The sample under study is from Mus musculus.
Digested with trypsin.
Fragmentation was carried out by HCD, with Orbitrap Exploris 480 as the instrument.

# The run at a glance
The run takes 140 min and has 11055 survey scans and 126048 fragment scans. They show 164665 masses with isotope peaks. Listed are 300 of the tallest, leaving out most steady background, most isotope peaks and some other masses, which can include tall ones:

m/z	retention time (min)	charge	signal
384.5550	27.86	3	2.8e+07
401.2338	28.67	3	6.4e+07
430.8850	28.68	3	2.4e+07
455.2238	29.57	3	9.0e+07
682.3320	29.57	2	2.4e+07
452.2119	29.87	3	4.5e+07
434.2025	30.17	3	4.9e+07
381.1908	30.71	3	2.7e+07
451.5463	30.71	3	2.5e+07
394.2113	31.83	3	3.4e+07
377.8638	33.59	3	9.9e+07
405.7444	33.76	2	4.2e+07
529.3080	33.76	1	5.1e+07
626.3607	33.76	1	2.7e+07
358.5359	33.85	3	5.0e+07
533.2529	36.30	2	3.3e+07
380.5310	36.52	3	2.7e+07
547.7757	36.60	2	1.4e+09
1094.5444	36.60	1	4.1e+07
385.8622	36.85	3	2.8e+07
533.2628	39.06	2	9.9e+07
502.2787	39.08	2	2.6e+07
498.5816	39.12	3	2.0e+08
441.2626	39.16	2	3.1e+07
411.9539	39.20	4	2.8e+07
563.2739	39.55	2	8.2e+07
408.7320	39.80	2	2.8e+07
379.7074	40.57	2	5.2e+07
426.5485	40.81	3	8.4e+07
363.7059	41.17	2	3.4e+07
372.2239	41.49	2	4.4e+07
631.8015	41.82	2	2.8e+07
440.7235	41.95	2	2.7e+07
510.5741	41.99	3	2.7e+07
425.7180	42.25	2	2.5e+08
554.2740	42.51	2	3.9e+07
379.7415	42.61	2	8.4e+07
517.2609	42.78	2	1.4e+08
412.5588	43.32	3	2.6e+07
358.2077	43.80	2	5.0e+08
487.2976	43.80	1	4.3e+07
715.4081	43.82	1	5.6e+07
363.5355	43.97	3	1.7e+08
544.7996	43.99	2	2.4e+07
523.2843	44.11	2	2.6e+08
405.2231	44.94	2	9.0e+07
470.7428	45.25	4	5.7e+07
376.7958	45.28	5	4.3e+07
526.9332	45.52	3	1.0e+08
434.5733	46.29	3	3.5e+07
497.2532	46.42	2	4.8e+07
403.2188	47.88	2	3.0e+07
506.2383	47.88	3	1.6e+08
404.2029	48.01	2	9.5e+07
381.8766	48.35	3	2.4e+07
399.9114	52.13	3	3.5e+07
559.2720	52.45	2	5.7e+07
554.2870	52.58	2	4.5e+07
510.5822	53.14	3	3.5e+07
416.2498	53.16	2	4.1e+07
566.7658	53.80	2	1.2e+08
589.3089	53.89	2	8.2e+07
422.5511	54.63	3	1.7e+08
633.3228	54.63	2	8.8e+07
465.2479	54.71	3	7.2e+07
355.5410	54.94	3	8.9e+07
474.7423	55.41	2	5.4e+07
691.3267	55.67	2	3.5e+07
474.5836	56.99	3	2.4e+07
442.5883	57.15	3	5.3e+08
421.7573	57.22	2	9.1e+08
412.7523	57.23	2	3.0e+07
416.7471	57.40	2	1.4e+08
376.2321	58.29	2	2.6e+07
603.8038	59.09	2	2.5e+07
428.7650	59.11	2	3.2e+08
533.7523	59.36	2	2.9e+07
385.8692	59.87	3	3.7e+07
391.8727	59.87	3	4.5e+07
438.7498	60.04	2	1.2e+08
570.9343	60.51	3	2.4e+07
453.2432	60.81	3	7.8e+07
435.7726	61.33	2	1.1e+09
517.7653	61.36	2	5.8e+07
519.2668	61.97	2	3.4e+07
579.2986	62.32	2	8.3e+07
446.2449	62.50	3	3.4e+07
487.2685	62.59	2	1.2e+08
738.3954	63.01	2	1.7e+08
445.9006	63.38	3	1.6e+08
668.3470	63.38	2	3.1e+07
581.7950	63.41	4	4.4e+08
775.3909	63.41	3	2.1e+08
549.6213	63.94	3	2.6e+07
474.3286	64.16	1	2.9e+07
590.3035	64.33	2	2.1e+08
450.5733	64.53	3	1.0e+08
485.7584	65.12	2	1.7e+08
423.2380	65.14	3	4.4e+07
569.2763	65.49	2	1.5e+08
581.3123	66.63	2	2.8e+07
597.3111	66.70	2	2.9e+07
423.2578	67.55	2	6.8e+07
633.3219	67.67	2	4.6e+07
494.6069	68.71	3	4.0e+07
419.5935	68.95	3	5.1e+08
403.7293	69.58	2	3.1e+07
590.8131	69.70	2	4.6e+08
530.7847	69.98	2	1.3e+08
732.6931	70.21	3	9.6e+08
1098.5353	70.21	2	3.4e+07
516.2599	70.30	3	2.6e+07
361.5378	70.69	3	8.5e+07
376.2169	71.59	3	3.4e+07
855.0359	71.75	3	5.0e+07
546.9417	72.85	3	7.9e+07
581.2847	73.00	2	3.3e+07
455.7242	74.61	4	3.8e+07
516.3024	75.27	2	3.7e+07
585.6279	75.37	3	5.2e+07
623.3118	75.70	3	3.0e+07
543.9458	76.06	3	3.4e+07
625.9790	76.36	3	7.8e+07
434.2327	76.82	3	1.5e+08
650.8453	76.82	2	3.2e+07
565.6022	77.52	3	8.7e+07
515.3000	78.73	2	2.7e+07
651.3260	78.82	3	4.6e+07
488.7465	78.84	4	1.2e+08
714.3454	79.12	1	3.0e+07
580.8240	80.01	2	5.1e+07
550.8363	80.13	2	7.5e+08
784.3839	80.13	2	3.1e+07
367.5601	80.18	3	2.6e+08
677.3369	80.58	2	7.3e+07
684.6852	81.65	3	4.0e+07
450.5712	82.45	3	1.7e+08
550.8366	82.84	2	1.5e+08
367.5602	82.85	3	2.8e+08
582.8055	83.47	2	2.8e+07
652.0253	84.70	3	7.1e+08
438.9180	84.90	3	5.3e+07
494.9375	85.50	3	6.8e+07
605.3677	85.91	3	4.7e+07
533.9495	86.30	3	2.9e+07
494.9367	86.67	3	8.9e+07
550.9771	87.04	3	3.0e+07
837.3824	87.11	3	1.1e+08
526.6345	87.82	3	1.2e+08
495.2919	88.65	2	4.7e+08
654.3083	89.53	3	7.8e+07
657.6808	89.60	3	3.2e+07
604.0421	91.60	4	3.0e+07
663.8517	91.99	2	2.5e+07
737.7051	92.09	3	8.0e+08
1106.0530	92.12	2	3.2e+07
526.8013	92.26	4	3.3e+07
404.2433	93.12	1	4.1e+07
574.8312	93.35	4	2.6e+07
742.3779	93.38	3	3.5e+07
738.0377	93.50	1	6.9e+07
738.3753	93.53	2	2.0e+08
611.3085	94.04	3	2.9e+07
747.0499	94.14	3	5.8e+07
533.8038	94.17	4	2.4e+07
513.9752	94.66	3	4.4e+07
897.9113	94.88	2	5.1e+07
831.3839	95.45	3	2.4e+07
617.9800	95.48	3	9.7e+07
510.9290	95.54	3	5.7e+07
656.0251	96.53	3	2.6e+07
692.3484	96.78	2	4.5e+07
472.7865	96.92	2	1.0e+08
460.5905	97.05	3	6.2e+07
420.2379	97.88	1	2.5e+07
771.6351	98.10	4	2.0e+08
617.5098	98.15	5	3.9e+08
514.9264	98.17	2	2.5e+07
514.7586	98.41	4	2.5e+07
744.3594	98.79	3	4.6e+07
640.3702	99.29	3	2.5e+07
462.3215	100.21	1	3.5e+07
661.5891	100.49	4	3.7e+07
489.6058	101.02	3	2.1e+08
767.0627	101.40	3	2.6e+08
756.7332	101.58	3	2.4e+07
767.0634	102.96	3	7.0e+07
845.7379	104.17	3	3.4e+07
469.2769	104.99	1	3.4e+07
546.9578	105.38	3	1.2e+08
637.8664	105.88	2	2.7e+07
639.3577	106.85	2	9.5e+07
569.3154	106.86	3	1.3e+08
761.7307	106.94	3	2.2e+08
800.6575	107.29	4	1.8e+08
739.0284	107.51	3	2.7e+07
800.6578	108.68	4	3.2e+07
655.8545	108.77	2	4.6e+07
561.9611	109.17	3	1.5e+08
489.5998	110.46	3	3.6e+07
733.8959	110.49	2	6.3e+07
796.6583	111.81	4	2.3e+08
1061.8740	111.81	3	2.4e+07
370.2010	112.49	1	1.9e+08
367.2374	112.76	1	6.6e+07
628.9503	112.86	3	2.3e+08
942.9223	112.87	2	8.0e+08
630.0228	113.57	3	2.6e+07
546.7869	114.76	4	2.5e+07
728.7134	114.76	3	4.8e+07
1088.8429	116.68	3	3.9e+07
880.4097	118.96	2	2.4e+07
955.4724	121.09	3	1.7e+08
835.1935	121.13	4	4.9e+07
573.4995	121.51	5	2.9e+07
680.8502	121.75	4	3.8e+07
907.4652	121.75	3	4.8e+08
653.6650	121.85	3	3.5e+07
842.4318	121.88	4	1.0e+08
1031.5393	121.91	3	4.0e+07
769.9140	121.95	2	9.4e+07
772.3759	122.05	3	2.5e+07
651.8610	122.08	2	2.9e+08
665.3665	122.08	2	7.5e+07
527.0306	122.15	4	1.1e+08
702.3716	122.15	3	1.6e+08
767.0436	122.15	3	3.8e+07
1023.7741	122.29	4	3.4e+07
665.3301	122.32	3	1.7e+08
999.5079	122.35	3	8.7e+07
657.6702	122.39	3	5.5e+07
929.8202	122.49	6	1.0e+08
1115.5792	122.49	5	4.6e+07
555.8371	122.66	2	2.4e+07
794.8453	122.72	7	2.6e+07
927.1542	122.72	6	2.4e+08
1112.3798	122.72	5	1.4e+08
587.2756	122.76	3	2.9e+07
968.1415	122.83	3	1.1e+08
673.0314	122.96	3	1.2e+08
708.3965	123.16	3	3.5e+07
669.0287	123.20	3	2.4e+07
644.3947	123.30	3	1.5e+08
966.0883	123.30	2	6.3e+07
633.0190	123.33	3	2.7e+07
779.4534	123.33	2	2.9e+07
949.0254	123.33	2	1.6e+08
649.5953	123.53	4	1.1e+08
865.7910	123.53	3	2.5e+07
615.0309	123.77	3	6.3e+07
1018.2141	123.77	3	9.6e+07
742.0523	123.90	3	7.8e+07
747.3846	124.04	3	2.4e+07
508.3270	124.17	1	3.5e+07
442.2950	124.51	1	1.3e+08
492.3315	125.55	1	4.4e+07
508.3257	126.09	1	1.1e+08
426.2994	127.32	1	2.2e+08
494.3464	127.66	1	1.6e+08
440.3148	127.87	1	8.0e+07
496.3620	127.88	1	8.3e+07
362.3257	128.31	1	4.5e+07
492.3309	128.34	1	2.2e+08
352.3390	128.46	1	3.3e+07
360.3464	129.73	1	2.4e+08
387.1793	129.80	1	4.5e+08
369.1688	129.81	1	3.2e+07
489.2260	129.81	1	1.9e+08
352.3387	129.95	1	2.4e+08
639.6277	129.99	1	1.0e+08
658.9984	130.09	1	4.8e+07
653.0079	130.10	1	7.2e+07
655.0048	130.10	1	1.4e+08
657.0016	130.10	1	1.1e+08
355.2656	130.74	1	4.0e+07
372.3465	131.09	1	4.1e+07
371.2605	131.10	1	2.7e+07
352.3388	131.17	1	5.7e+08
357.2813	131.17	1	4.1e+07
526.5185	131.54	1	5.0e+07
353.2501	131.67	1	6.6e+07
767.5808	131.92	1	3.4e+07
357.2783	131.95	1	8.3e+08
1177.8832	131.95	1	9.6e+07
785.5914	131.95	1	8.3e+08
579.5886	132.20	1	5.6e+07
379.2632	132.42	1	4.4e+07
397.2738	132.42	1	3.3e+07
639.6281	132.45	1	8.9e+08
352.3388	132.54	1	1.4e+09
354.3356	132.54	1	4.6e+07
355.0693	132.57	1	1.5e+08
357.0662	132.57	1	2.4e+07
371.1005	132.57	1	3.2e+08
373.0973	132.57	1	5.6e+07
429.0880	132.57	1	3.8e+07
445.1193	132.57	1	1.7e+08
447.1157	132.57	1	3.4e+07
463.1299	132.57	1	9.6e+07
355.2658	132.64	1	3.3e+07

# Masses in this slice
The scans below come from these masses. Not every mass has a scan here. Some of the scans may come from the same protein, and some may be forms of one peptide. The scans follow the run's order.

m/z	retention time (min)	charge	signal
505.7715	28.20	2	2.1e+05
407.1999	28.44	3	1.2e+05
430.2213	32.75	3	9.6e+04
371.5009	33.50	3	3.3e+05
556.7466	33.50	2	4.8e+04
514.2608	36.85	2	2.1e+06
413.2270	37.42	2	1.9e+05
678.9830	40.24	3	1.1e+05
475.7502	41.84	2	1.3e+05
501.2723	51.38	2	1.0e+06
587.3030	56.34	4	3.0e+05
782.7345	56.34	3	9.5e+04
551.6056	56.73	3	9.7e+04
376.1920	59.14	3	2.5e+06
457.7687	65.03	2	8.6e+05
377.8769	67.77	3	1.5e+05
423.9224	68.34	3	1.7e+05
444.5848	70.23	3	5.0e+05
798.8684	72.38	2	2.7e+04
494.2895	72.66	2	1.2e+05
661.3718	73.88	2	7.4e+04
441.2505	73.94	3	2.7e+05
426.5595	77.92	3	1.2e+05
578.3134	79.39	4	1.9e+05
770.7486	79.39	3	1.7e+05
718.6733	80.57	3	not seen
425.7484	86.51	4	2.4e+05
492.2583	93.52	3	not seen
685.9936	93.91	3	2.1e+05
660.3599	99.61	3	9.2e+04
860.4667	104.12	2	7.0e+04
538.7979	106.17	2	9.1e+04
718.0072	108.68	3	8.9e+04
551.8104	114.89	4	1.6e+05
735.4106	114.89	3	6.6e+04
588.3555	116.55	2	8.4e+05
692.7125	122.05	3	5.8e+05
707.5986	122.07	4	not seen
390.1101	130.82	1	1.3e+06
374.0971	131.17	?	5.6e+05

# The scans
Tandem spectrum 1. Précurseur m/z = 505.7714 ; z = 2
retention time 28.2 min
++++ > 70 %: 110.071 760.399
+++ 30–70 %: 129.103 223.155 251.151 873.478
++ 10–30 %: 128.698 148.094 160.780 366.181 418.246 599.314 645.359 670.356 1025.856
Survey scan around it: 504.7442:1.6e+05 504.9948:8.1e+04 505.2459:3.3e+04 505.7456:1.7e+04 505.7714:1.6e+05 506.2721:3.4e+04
ID: HLDQVATAR (confidence 99%)
Protein: Proto-oncogene vav (Vav1, P27870)
Explained peaks:
110.071 Imm-H
760.399 y(7)
223.155 a(2)
873.478 y(8)
251.151 b(2)
645.359 y(6)
366.181 b(3)
418.246 y(4)

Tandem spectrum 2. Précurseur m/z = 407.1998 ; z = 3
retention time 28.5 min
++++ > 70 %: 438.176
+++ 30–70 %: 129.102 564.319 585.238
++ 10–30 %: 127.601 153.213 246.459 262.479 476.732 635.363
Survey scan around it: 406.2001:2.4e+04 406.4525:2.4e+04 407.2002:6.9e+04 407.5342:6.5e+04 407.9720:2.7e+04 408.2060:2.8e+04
ID: HGQDFAGTMKK (confidence 90%)
Protein: Proto-oncogene vav (Vav1, P27870)
Explained peaks:
438.176 b(4)
129.102 y(1)-H2O
564.319 y(5)
585.238 b(5)
635.363 y(6)

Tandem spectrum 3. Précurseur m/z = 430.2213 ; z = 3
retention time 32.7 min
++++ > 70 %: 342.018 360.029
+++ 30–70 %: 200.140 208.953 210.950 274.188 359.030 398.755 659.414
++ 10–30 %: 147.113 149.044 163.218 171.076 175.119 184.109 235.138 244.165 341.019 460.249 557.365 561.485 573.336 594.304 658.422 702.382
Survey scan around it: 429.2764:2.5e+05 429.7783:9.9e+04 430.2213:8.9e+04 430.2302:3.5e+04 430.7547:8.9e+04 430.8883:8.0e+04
ID: TNDQKELGEVR (confidence 99%)
Protein: Alpha-1,3-mannosyl-glycoprotein 2-beta-N-acetylglucosaminyltransferase (Mgat1, P27808)
Explained peaks:
274.188 y(2)
702.382 y(6)
460.249 y(4)
594.304 y(10) 2+
573.336 y(5)
175.119 y(1)

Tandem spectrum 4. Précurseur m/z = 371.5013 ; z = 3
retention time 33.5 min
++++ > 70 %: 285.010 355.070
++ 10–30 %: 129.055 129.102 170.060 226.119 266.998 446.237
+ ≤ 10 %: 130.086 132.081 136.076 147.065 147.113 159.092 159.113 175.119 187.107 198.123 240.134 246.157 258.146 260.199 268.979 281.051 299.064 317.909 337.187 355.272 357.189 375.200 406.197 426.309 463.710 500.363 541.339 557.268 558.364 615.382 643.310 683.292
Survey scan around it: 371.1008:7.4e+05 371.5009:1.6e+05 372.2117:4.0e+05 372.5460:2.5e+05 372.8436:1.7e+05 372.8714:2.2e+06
ID: WDKDEYEK (confidence 90%)
Protein: Zinc finger matrin-type protein 2 (Zmat2, Q9CPW7)
Explained peaks:
129.102 y(1)-H2O
159.092 Imm-W
147.113 y(1)
136.076 Imm-Y
683.292 y(5)
258.146 y(2)-H2O
463.710 y(7) 2+
130.086 y(1)-NH3
406.197 y(6) 2+

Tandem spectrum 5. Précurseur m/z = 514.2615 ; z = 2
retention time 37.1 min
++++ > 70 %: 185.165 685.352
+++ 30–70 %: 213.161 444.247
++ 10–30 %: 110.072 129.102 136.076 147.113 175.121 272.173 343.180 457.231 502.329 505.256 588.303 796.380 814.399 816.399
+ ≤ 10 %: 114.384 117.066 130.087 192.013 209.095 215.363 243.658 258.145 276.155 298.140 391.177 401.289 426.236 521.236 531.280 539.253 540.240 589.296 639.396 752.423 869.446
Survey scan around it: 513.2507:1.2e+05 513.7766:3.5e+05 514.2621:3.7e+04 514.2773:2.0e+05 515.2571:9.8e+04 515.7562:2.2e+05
ID: NVEGPEGLGR (confidence 75%); or NVEPGEGLGR (confidence 20%)
Two adjacent residues could be the other way round.
Protein: Rap guanine nucleotide exchange factor-like 1 (Rapgefl1, Q68EF8), if the peptide is right
Explained peaks, assuming the first:
685.352 y(7)
814.399 y(8)
343.180 y(7) 2+
796.380 b(8)
175.121 y(1)
505.256 parent-H2O 2+
457.231 y(9) 2+
531.280 y(5)

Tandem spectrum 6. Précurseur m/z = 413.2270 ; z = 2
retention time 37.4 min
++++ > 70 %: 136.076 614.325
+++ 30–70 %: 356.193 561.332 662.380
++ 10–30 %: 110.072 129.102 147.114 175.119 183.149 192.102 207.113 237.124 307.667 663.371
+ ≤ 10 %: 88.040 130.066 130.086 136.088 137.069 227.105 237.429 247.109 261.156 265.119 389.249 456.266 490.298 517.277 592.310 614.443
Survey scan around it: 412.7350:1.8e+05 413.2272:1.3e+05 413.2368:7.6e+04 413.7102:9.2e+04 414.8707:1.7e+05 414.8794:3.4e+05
ID: YTATLTR (confidence 99%)
Protein: Lysosomal alpha-glucosidase (Gaa, P70699)
Explained peaks:
136.076 Imm-Y
561.332 y(5)
662.380 y(6)
175.119 y(1)
237.124 a(2)
247.109 b(2)-H2O
389.249 y(3)
490.298 y(4)
265.119 b(2)

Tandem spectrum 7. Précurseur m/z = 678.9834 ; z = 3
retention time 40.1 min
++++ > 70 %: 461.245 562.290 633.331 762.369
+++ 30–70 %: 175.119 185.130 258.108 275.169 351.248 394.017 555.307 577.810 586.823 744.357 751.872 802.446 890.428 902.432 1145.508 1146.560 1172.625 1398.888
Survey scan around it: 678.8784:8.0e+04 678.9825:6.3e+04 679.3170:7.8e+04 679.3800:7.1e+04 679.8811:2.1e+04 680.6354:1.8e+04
ID: TEDRELSADGAQEATGTQR (confidence 90%)
Protein: Ubiquitin carboxyl-terminal hydrolase 8 (Usp8, Q80U87)
Explained peaks:
633.331 y(6)
562.290 y(5)
762.369 y(7)
461.245 y(4)
890.428 y(8)
1145.508 b(11)
902.432 b(8)
258.108 QE internal
744.357 b(6)
175.119 y(1)

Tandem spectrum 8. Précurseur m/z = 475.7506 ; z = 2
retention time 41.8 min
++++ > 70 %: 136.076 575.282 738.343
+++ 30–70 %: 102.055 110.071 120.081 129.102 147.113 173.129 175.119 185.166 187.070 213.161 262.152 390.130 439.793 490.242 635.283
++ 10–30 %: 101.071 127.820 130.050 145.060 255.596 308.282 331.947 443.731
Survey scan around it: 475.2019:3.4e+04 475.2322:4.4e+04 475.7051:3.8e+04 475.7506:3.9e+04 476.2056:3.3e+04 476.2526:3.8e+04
ID: VIYPTDSR (confidence 70%); or anything else (confidence 30%)
Protein: Choline transporter-like protein 2 (Slc44a2, Q8BY89), if the peptide is right
Explained peaks:
575.282 y(5)
738.343 y(6)
136.076 Imm-Y
185.166 a(2)
262.152 y(2)
175.119 y(1)
213.161 b(2)

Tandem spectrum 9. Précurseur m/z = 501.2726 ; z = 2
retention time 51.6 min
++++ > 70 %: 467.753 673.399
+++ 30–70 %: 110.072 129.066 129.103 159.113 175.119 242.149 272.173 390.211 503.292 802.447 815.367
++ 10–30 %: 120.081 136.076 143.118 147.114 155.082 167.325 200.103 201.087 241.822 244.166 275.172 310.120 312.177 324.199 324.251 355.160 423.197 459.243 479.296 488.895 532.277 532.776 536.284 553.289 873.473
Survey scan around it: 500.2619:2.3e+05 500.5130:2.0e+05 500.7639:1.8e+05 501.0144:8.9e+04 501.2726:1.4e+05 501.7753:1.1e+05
ID: AGAEGILTNR (confidence 99%)
Protein: Proto-oncogene vav (Vav1, P27870)
Explained peaks:
673.399 y(6)
503.292 y(4)
175.119 y(1)
802.447 y(7)
129.066 b(2)
390.211 y(3)
200.103 b(3)
873.473 y(8)

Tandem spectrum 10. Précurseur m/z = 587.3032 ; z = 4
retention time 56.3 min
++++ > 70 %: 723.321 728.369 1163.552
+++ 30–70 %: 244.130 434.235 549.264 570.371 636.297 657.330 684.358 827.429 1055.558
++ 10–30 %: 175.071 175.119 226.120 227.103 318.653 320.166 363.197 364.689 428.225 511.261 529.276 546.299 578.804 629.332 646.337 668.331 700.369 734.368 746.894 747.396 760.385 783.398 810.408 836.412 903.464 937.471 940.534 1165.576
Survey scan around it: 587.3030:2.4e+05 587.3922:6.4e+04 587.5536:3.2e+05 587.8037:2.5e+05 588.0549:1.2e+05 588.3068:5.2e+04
ID: AREATQAVLDKPETLSSDASTR (confidence 99%)
Protein: Very long-chain specific acyl-CoA dehydrogenase, mitochondrial (Acadvl, P50544)
Explained peaks:
1163.552 y(11)
723.321 y(7)
728.369 b(7)
434.235 y(4)
549.264 y(5)
657.330 b(6)
827.429 b(8)
636.297 y(6)
1055.558 b(10)
244.130 DK internal
511.261 b(5)-H2O
760.385 y(14) 2+
747.396 b(14)-NH3 2+
363.197 y(3)
836.412 y(8)
529.276 b(5)
746.894 b(14)-H2O 2+
320.166 b(6)-H2O 2+
175.119 y(1)
940.534 b(9)
646.337 y(12) 2+
937.471 y(9)
364.689 b(7) 2+
175.071 SS internal
227.103 PE internal
428.225 b(4)
318.653 y(6) 2+
810.408 b(8)-NH3

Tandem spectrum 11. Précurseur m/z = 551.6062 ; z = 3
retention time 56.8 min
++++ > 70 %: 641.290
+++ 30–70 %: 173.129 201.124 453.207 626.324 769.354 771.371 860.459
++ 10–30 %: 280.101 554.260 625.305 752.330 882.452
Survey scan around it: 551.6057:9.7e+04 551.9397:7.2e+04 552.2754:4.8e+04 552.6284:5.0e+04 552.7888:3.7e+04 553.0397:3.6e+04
ID: LGHYATQLQSTYDR (confidence 90%)
Protein: Signal transducer and activator of transcription 5B (Stat5b, P42232)
Explained peaks:
641.290 y(5)
771.371 b(7)
769.354 y(6)
453.207 y(3)
752.330 y(6)-NH3
554.260 y(4)
625.305 b(6)-H2O

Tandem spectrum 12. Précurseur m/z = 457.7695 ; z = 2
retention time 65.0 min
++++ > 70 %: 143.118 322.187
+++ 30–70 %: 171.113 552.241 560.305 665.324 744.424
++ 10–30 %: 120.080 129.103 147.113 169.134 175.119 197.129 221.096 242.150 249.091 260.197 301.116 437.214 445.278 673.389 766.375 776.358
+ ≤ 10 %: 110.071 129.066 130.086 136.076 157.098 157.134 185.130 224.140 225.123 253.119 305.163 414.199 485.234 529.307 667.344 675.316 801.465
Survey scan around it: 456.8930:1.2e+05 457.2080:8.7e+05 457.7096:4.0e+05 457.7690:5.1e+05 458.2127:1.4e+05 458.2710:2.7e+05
ID: GLALDGQLK (confidence 99%)
Protein: Beta-arrestin-2 (Arrb2, Q91YI4)
Explained peaks:
143.118 a(2)
744.424 y(7)
171.113 b(2)
560.305 y(5)
673.389 y(6)
242.150 b(3)
445.278 y(4)
147.113 y(1)
129.103 y(1)-H2O
301.116 DGQ internal
260.197 y(2)
130.086 y(1)-NH3
414.199 LDGQ internal
224.140 b(3)-H2O

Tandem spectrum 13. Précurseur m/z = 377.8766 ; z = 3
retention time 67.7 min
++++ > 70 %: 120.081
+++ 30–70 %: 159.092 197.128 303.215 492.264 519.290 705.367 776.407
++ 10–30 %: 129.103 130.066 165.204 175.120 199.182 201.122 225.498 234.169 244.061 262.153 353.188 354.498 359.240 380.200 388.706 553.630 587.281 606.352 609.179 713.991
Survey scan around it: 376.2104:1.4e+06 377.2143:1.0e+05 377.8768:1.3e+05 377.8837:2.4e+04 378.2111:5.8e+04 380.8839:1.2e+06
ID: ELLAWTDKR (confidence 99%)
Protein: GEM-interacting protein (Gmip, Q6PGG2)
Explained peaks:
303.215 y(2)
519.290 y(4)
159.092 Imm-W
776.407 y(6)
705.367 y(5)
353.188 y(5) 2+
388.706 y(6) 2+
175.120 y(1)

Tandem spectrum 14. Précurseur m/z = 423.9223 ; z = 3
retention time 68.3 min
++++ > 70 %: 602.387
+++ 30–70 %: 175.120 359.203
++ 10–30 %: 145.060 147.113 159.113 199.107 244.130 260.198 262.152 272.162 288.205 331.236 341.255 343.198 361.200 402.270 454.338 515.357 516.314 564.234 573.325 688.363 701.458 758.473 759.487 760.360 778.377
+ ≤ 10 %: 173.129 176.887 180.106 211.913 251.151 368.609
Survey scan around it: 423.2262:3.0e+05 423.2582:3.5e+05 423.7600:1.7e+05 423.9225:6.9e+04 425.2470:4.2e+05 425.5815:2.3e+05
ID: KLVLQGDEVLR (confidence 99%)
Protein: GEM-interacting protein (Gmip, Q6PGG2)
Explained peaks:
175.120 y(1)
688.363 y(6)
454.338 b(4)
288.205 y(2)
341.255 b(3)
516.314 y(4)
Likely co-fragmented peptide: SGVSLAALK [z=2] - b(2) 145.060, y(1) 147.113, b(3) 244.130, y(2) 260.198, y(3) 331.236, y(4) 402.270, y(5) 515.357, y(6) 602.387, y(7) 701.458, y(8) 758.473

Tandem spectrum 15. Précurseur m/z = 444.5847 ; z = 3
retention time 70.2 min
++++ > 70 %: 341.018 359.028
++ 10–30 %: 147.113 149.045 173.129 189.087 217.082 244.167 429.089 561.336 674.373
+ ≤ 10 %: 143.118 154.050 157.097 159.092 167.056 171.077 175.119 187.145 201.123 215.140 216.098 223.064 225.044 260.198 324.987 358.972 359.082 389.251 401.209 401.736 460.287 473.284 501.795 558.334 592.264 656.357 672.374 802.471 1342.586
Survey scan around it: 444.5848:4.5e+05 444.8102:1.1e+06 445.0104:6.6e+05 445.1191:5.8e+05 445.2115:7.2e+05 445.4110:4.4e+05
ID: SELSLKEGDIIK (confidence 99%)
Protein: Proto-oncogene vav (Vav1, P27870)
Explained peaks:
189.087 a(2)
217.082 b(2)
147.113 y(1)
674.373 y(6)
802.471 y(7)
501.795 y(9) 2+
558.334 y(10) 2+
401.736 y(7) 2+
187.145 y(3) 2+
260.198 y(2)
656.357 y(6)-H2O

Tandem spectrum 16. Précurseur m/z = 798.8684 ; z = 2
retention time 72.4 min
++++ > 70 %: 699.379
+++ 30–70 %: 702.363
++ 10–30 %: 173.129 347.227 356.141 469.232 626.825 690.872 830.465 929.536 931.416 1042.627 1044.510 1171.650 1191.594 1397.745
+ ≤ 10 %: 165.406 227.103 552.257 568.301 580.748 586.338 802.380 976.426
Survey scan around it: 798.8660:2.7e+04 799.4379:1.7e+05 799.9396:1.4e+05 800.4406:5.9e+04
ID: EFEFIESQTSSHR (confidence 90%)
Protein: C-type lectin domain family 7 member A (Clec7a, Q6QLQ4)
Explained peaks:
931.416 y(8)
1044.510 y(9)
1191.594 y(10)
802.380 y(7)

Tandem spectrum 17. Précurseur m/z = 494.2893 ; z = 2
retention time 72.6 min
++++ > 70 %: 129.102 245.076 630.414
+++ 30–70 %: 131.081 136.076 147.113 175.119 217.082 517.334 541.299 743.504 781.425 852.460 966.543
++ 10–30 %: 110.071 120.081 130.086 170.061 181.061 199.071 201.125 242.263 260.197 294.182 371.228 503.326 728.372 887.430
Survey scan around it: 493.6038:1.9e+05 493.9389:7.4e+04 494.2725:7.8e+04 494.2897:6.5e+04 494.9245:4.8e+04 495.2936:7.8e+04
ID: EDILKELK (confidence 99%)
Protein: Myeloid differentiation primary response protein MyD88 (Myd88, P22366)
Explained peaks:
129.102 y(1)-H2O
245.076 b(2)
630.414 y(5)
743.504 y(6)
217.082 a(2)
147.113 y(1)
517.334 y(4)
371.228 y(3)-H2O
130.086 y(1)-NH3
260.197 y(2)
728.372 b(6)

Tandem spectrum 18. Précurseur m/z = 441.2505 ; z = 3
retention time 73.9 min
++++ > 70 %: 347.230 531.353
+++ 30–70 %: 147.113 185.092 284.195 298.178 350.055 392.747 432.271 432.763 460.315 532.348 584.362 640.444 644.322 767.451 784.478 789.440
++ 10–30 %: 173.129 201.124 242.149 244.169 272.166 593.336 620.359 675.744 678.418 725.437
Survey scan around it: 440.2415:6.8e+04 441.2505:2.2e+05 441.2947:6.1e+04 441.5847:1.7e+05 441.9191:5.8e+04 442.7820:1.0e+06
ID: VKDTAEFAISIK (confidence 90%)
Protein: Proto-oncogene vav (Vav1, P27870)
Explained peaks:
347.230 y(3)
531.353 y(5)
460.315 y(4)
147.113 y(1)
644.322 b(6)
789.440 y(7)-H2O
678.418 y(6)

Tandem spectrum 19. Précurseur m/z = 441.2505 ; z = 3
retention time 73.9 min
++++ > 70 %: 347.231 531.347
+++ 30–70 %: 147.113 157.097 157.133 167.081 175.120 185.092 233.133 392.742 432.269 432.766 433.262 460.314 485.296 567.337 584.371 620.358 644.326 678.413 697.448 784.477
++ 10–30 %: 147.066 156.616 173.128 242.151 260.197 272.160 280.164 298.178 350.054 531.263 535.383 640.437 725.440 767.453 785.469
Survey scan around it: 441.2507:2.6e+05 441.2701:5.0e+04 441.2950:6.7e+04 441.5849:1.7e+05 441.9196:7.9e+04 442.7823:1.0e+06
Same precursor as scan 18 and at about the same time. Shared peaks include scan 18's b(6), y(1), y(3), y(4), y(5) and y(6).
ID: VKDTAEFAISIK (confidence 99%)
Protein: Proto-oncogene vav (Vav1, P27870)
Explained peaks:
531.347 y(5)
347.231 y(3)
147.113 y(1)
460.314 y(4)
678.413 y(6)
644.326 b(6)
260.197 y(2)
272.160 AIS internal

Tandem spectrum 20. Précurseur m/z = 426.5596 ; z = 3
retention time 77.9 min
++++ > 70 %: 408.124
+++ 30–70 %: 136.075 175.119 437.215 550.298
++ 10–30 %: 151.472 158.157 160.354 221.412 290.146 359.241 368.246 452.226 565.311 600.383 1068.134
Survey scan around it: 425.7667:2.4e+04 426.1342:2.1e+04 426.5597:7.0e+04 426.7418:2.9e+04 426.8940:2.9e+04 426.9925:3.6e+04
ID: TVHNLYLFDR (confidence 99%)
Protein: Trafficking protein particle complex subunit 1 (Trappc1, Q5NCF2)
Explained peaks:
136.075 Imm-Y
550.298 y(4)
175.119 y(1)
437.215 y(3)
452.226 b(4)
565.311 b(5)
290.146 y(2)

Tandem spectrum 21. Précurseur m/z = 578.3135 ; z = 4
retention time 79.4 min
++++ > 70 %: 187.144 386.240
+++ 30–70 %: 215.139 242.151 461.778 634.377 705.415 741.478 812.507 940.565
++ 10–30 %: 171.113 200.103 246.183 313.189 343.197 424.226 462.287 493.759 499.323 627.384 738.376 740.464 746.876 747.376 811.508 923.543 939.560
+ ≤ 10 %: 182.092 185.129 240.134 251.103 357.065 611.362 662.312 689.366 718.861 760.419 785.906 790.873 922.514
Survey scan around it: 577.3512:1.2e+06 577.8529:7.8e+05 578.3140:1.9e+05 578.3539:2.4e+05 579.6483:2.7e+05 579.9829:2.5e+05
ID: GLALDGQLKHEDTNLASSTIVK (confidence 90%)
Protein: Beta-arrestin-2 (Arrb2, Q91YI4)
Explained peaks:
634.377 y(6)
242.151 b(3)
705.415 y(7)
747.376 b(14) 2+ iso1
746.876 b(14) 2+
171.113 b(2)
246.183 y(2)

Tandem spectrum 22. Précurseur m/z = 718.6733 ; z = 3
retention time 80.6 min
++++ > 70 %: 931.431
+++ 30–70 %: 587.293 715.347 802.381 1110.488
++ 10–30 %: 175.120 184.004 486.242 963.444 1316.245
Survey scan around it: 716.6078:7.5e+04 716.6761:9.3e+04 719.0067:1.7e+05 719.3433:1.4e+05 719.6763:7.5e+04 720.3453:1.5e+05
ID: IDNSKEFEFIESQTSSHR (confidence 90%)
Protein: C-type lectin domain family 7 member A (Clec7a, Q6QLQ4)
Explained peaks:
931.431 y(8)
802.381 y(7)
587.293 y(5)
715.347 y(6)
963.444 b(8)
175.120 y(1)
486.242 y(4)

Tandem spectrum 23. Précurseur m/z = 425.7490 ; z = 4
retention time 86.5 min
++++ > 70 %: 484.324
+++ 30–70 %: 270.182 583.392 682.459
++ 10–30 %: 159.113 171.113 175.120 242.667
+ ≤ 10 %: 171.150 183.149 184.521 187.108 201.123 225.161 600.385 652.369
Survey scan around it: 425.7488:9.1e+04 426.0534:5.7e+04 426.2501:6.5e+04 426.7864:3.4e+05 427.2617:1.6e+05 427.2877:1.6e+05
ID: VAVTVQELFQTPVLR (confidence 90%)
Protein: Fc receptor-like B (Fcrlb, Q5DRQ8)
Explained peaks:
484.324 y(4)
270.182 b(3)
171.113 b(2)
242.667 y(4) 2+
175.120 y(1)
201.123 VT internal

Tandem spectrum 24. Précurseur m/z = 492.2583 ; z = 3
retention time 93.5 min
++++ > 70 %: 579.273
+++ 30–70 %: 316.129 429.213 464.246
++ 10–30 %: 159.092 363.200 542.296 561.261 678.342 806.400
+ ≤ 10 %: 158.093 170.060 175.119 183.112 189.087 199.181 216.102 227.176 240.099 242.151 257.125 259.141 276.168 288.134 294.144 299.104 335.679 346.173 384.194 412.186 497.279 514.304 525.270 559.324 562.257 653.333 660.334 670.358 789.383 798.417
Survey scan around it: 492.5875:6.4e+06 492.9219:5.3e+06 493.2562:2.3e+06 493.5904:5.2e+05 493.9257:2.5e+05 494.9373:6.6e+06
ID: WELLQQVNTSTR (confidence 99%)
Protein: Keratin, type II cytoskeletal 1b (Krt77, Q6IFZ6) (or a close relative), a common contaminant
Explained peaks:
464.246 y(4)
429.213 b(3)
316.129 b(2)
542.296 b(4)
159.092 Imm-W
363.200 y(3)
561.261 y(5)-NH3
670.358 b(5)
175.119 y(1)
288.134 a(2)
514.304 a(4)
189.087 TS internal
798.417 b(6)
660.334 y(6)-NH3
242.151 LQ internal
199.181 LL-CO internal
346.173 y(3)-NH3
259.141 y(2)-NH3
227.176 LL internal
653.333 b(5)-NH3
276.168 y(2)
257.125 QQ internal
158.093 y(1)-NH3

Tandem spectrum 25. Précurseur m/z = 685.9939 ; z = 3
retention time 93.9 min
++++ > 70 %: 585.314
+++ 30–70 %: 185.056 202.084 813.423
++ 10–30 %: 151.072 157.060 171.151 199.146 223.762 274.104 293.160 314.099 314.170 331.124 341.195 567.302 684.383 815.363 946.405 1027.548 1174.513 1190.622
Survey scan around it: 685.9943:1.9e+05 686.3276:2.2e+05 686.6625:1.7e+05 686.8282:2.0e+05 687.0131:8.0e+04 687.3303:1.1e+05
ID: SNEYGDTVYTIEVPFHGK (confidence 90%)
Protein: StAR-related lipid transfer protein 3 (Stard3, Q61542)
Explained peaks:
585.314 y(5)
202.084 b(2)
813.423 y(7)
185.056 b(2)-NH3
1190.622 y(10)
684.383 y(6)
1027.548 y(9)
331.124 b(3)
341.195 y(3)
274.104 GDT internal
314.099 b(3)-NH3
293.160 y(5) 2+
Likely co-fragmented peptide: VVDLMAYM(+15.99)ASKE [z=2] - b(2) 199.146, b(3) 314.170, y(7) 815.363, y(8) 946.405, y(10) 1174.513

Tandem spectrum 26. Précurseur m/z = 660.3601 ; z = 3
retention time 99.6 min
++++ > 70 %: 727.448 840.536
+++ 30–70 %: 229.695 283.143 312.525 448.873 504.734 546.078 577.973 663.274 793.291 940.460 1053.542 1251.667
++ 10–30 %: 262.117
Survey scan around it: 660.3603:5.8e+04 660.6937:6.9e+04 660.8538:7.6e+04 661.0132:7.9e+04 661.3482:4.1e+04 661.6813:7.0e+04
ID: QQQDYYLSILGPANIKK (confidence 60%); or anything else (confidence 40%)
Protein: Ubiquitin carboxyl-terminal hydrolase 8 (Usp8, Q80U87), if the peptide is right
Explained peaks:
727.448 y(7)
840.536 y(8)
663.274 b(5)

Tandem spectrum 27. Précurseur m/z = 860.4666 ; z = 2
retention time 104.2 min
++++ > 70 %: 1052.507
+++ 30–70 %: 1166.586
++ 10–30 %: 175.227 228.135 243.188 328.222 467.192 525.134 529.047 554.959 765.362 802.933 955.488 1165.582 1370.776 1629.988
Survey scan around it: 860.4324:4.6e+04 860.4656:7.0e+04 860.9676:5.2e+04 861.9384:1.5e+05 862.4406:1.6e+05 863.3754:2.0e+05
ID: TLLVQLPDSNYSTLR (confidence 60%); or anything else (confidence 40%)
Protein: GEM-interacting protein (Gmip, Q6PGG2), if the peptide is right
Explained peaks:
1052.507 y(9)
328.222 b(3)
1165.582 y(10)

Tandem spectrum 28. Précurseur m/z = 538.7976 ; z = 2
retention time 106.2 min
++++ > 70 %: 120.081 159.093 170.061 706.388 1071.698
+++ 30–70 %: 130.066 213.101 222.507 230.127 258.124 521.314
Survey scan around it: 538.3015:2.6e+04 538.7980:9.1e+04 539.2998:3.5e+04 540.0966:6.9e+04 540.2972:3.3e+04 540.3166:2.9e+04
ID: WALGQIFNK (confidence 90%)
Protein: Alpha-1,3-mannosyl-glycoprotein 2-beta-N-acetylglucosaminyltransferase (Mgat1, P27808)
Explained peaks:
706.388 y(6)
159.093 Imm-W
120.081 Imm-F
258.124 b(2)
230.127 a(2)
521.314 y(4)

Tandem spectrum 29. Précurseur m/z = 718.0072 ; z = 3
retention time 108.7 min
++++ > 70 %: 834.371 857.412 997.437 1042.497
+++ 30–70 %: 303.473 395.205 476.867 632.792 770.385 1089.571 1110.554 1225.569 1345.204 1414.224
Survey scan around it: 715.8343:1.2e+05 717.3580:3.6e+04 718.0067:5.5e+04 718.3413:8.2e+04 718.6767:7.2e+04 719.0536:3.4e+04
ID: RGQEFTDYINASFIDGYR (confidence 90%)
Protein: Receptor-type tyrosine-protein phosphatase epsilon (Ptpre, P49446)
Explained peaks:
834.371 b(7)
997.437 b(8)
1042.497 y(9)
857.412 y(7)
395.205 y(3)
770.385 y(6)

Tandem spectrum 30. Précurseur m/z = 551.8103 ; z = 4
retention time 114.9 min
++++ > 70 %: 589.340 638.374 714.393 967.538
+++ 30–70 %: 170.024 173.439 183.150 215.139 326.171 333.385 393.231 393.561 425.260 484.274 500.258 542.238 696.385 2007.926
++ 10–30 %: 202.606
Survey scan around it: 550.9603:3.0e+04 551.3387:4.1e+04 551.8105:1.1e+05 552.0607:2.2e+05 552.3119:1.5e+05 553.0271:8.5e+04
ID: KGQWLTLEAPLDTINVHLR (confidence 90%)
Protein: Lysosomal alpha-glucosidase (Gaa, P70699)
Explained peaks:
589.340 y(10) 2+
967.538 y(8)
638.374 y(5)
714.393 b(6)
696.385 b(6)-H2O
326.171 PLD internal
500.258 b(4)
393.231 y(10) 3+
425.260 y(3)
215.139 LT internal
484.274 y(8) 2+

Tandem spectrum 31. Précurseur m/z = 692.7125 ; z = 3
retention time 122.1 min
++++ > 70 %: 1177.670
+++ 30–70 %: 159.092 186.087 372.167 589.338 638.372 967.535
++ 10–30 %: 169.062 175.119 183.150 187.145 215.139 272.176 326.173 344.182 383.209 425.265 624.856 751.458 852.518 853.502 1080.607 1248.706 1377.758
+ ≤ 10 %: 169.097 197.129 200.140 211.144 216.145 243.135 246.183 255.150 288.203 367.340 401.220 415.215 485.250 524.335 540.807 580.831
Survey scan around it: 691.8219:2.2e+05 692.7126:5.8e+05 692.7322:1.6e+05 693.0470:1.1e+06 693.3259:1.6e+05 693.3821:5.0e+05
Against scan 30, the neutral mass is about 128.10 Da lighter. The peaks in common include that scan's y(3), y(5), y(8) and y(10) 2+. Shifted by that mass: that scan's b(4) to 372.167 (b(3) here).
ID: GQWLTLEAPLDTINVHLR (confidence 99%)
Protein: Lysosomal alpha-glucosidase (Gaa, P70699)
Explained peaks:
1177.670 y(10)
159.092 Imm-W
186.087 b(2)
967.535 y(8)
589.338 y(10) 2+
638.372 y(5)
372.167 b(3)
215.139 LT internal
187.145 LT-CO internal
1248.706 y(11)
183.150 PL-CO internal
624.856 y(11) 2+
344.182 TLE internal
169.062 b(2)-NH3
326.173 PLD internal
1080.607 y(9)
1377.758 y(12)
425.265 y(3)
751.458 y(6)
175.119 y(1)
383.209 WLT-H2O internal
243.135 LE internal
401.220 WLT internal
524.335 y(4)
211.144 PL internal
580.831 y(10)-NH3 2+
288.203 y(2)
485.250 b(4)
540.807 y(9) 2+
197.129 LT-H2O internal
169.097 AP internal

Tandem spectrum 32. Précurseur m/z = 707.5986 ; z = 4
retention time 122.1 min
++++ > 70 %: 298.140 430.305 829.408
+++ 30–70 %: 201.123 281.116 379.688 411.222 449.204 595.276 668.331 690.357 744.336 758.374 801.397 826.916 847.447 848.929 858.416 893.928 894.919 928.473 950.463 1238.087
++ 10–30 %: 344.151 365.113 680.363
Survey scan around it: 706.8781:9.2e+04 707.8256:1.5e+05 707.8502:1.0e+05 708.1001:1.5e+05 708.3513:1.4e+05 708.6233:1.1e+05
ID: HM(+15.99)VFLGGAVLADIMKDKDNFWM(+15.99)TR (confidence 35%); or HM(+15.99)VFLGGAVLADIM(+15.99)KDKDNFWMTR (confidence 25%); or anything else (confidence 40%)
Too few site-determining ions to place the modification firmly.
Protein: Actin-related protein 2 (Actr2, P61161), if the peptide is right
Explained peaks, assuming the first:
829.408 b(8)
950.463 y(15) 2+
928.473 b(9)
858.416 y(13) 2+
758.374 b(7)
893.928 y(14) 2+
848.929 b(16)-H2O 2+
744.336 y(11) 2+
379.688 b(7) 2+

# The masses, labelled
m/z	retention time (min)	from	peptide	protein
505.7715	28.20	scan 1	HLDQVATAR	Vav1
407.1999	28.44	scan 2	HGQDFAGTMKK	Vav1
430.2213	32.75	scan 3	TNDQKELGEVR	Mgat1
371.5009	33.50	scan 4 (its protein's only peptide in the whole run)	WDKDEYEK	Zmat2 (rests on one peptide)
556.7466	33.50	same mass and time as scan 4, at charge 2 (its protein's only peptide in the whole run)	WDKDEYEK	Zmat2 (rests on one peptide)
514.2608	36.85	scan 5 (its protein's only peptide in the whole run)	NVEGPEGLGR (uncertain)	Rapgefl1, if the peptide is right (rests on one peptide)
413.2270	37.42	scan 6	YTATLTR	Gaa
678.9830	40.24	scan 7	TEDRELSADGAQEATGTQR	Usp8
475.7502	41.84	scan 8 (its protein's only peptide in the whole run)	VIYPTDSR (uncertain)	Slc44a2, if the peptide is right (rests on one peptide)
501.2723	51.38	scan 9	AGAEGILTNR	Vav1
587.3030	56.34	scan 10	AREATQAVLDKPETLSSDASTR	Acadvl
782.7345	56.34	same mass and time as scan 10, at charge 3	AREATQAVLDKPETLSSDASTR	Acadvl
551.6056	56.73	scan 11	LGHYATQLQSTYDR	Stat5b
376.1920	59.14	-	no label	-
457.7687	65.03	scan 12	GLALDGQLK	Arrb2
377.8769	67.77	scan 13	ELLAWTDKR	Gmip
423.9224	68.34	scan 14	KLVLQGDEVLR	Gmip
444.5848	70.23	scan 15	SELSLKEGDIIK	Vav1
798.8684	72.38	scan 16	EFEFIESQTSSHR	Clec7a
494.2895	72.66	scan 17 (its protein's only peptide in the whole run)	EDILKELK	Myd88 (rests on one peptide)
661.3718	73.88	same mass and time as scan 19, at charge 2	VKDTAEFAISIK	Vav1
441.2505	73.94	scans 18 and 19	VKDTAEFAISIK	Vav1
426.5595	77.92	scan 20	TVHNLYLFDR	Trappc1
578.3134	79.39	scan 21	GLALDGQLKHEDTNLASSTIVK	Arrb2
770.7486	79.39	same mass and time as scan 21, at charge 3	GLALDGQLKHEDTNLASSTIVK	Arrb2
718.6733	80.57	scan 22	IDNSKEFEFIESQTSSHR	Clec7a
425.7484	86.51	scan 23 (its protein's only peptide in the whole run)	VAVTVQELFQTPVLR	Fcrlb (rests on one peptide)
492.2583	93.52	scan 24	WELLQQVNTSTR	Krt77 (or a close relative), a contaminant
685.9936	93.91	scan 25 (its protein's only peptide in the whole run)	SNEYGDTVYTIEVPFHGK	Stard3 (rests on one peptide)
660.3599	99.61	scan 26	QQQDYYLSILGPANIKK (uncertain)	Usp8, if the peptide is right
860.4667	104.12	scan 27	TLLVQLPDSNYSTLR (uncertain)	Gmip, if the peptide is right
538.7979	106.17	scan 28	WALGQIFNK	Mgat1
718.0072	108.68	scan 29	RGQEFTDYINASFIDGYR	Ptpre
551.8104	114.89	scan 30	KGQWLTLEAPLDTINVHLR	Gaa
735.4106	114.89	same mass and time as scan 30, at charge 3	KGQWLTLEAPLDTINVHLR	Gaa
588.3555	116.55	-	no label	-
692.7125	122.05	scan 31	GQWLTLEAPLDTINVHLR	Gaa
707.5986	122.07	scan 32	HM(+15.99)VFLGGAVLADIMKDKDNFWM(+15.99)TR (only a guess)	Actr2, if the peptide is right
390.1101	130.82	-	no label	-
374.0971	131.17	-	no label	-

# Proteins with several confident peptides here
- Scans 1, 2, 9, 15, 18 and 19: 5 peptides of Proto-oncogene vav (Vav1, P27870). These scans cover residues 293-301, 567-577, 679-688, 699-710 and 799-810 of its 845 residues.
- Scans 3 and 28: 2 peptides of Alpha-1,3-mannosyl-glycoprotein 2-beta-N-acetylglucosaminyltransferase (Mgat1, P27808). These scans cover residues 193-201 and 377-387 of its 447 residues.
- Scans 6, 30 and 31: 3 peptides of Lysosomal alpha-glucosidase (Gaa, P70699). These scans cover residues 148-154 and 802-820 of its 953 residues.
- Scans 12 and 21: 2 peptides of Beta-arrestin-2 (Arrb2, Q91YI4). These scans cover residues 288-309 of its 410 residues.
- Scans 13 and 14: 2 peptides of GEM-interacting protein (Gmip, Q6PGG2). These scans cover residues 114-122 and 302-312 of its 971 residues. Scan 27 may belong here too.
- Scans 16 and 22: 2 peptides of C-type lectin domain family 7 member A (Clec7a, Q6QLQ4). These scans cover residues 157-174 of its 244 residues.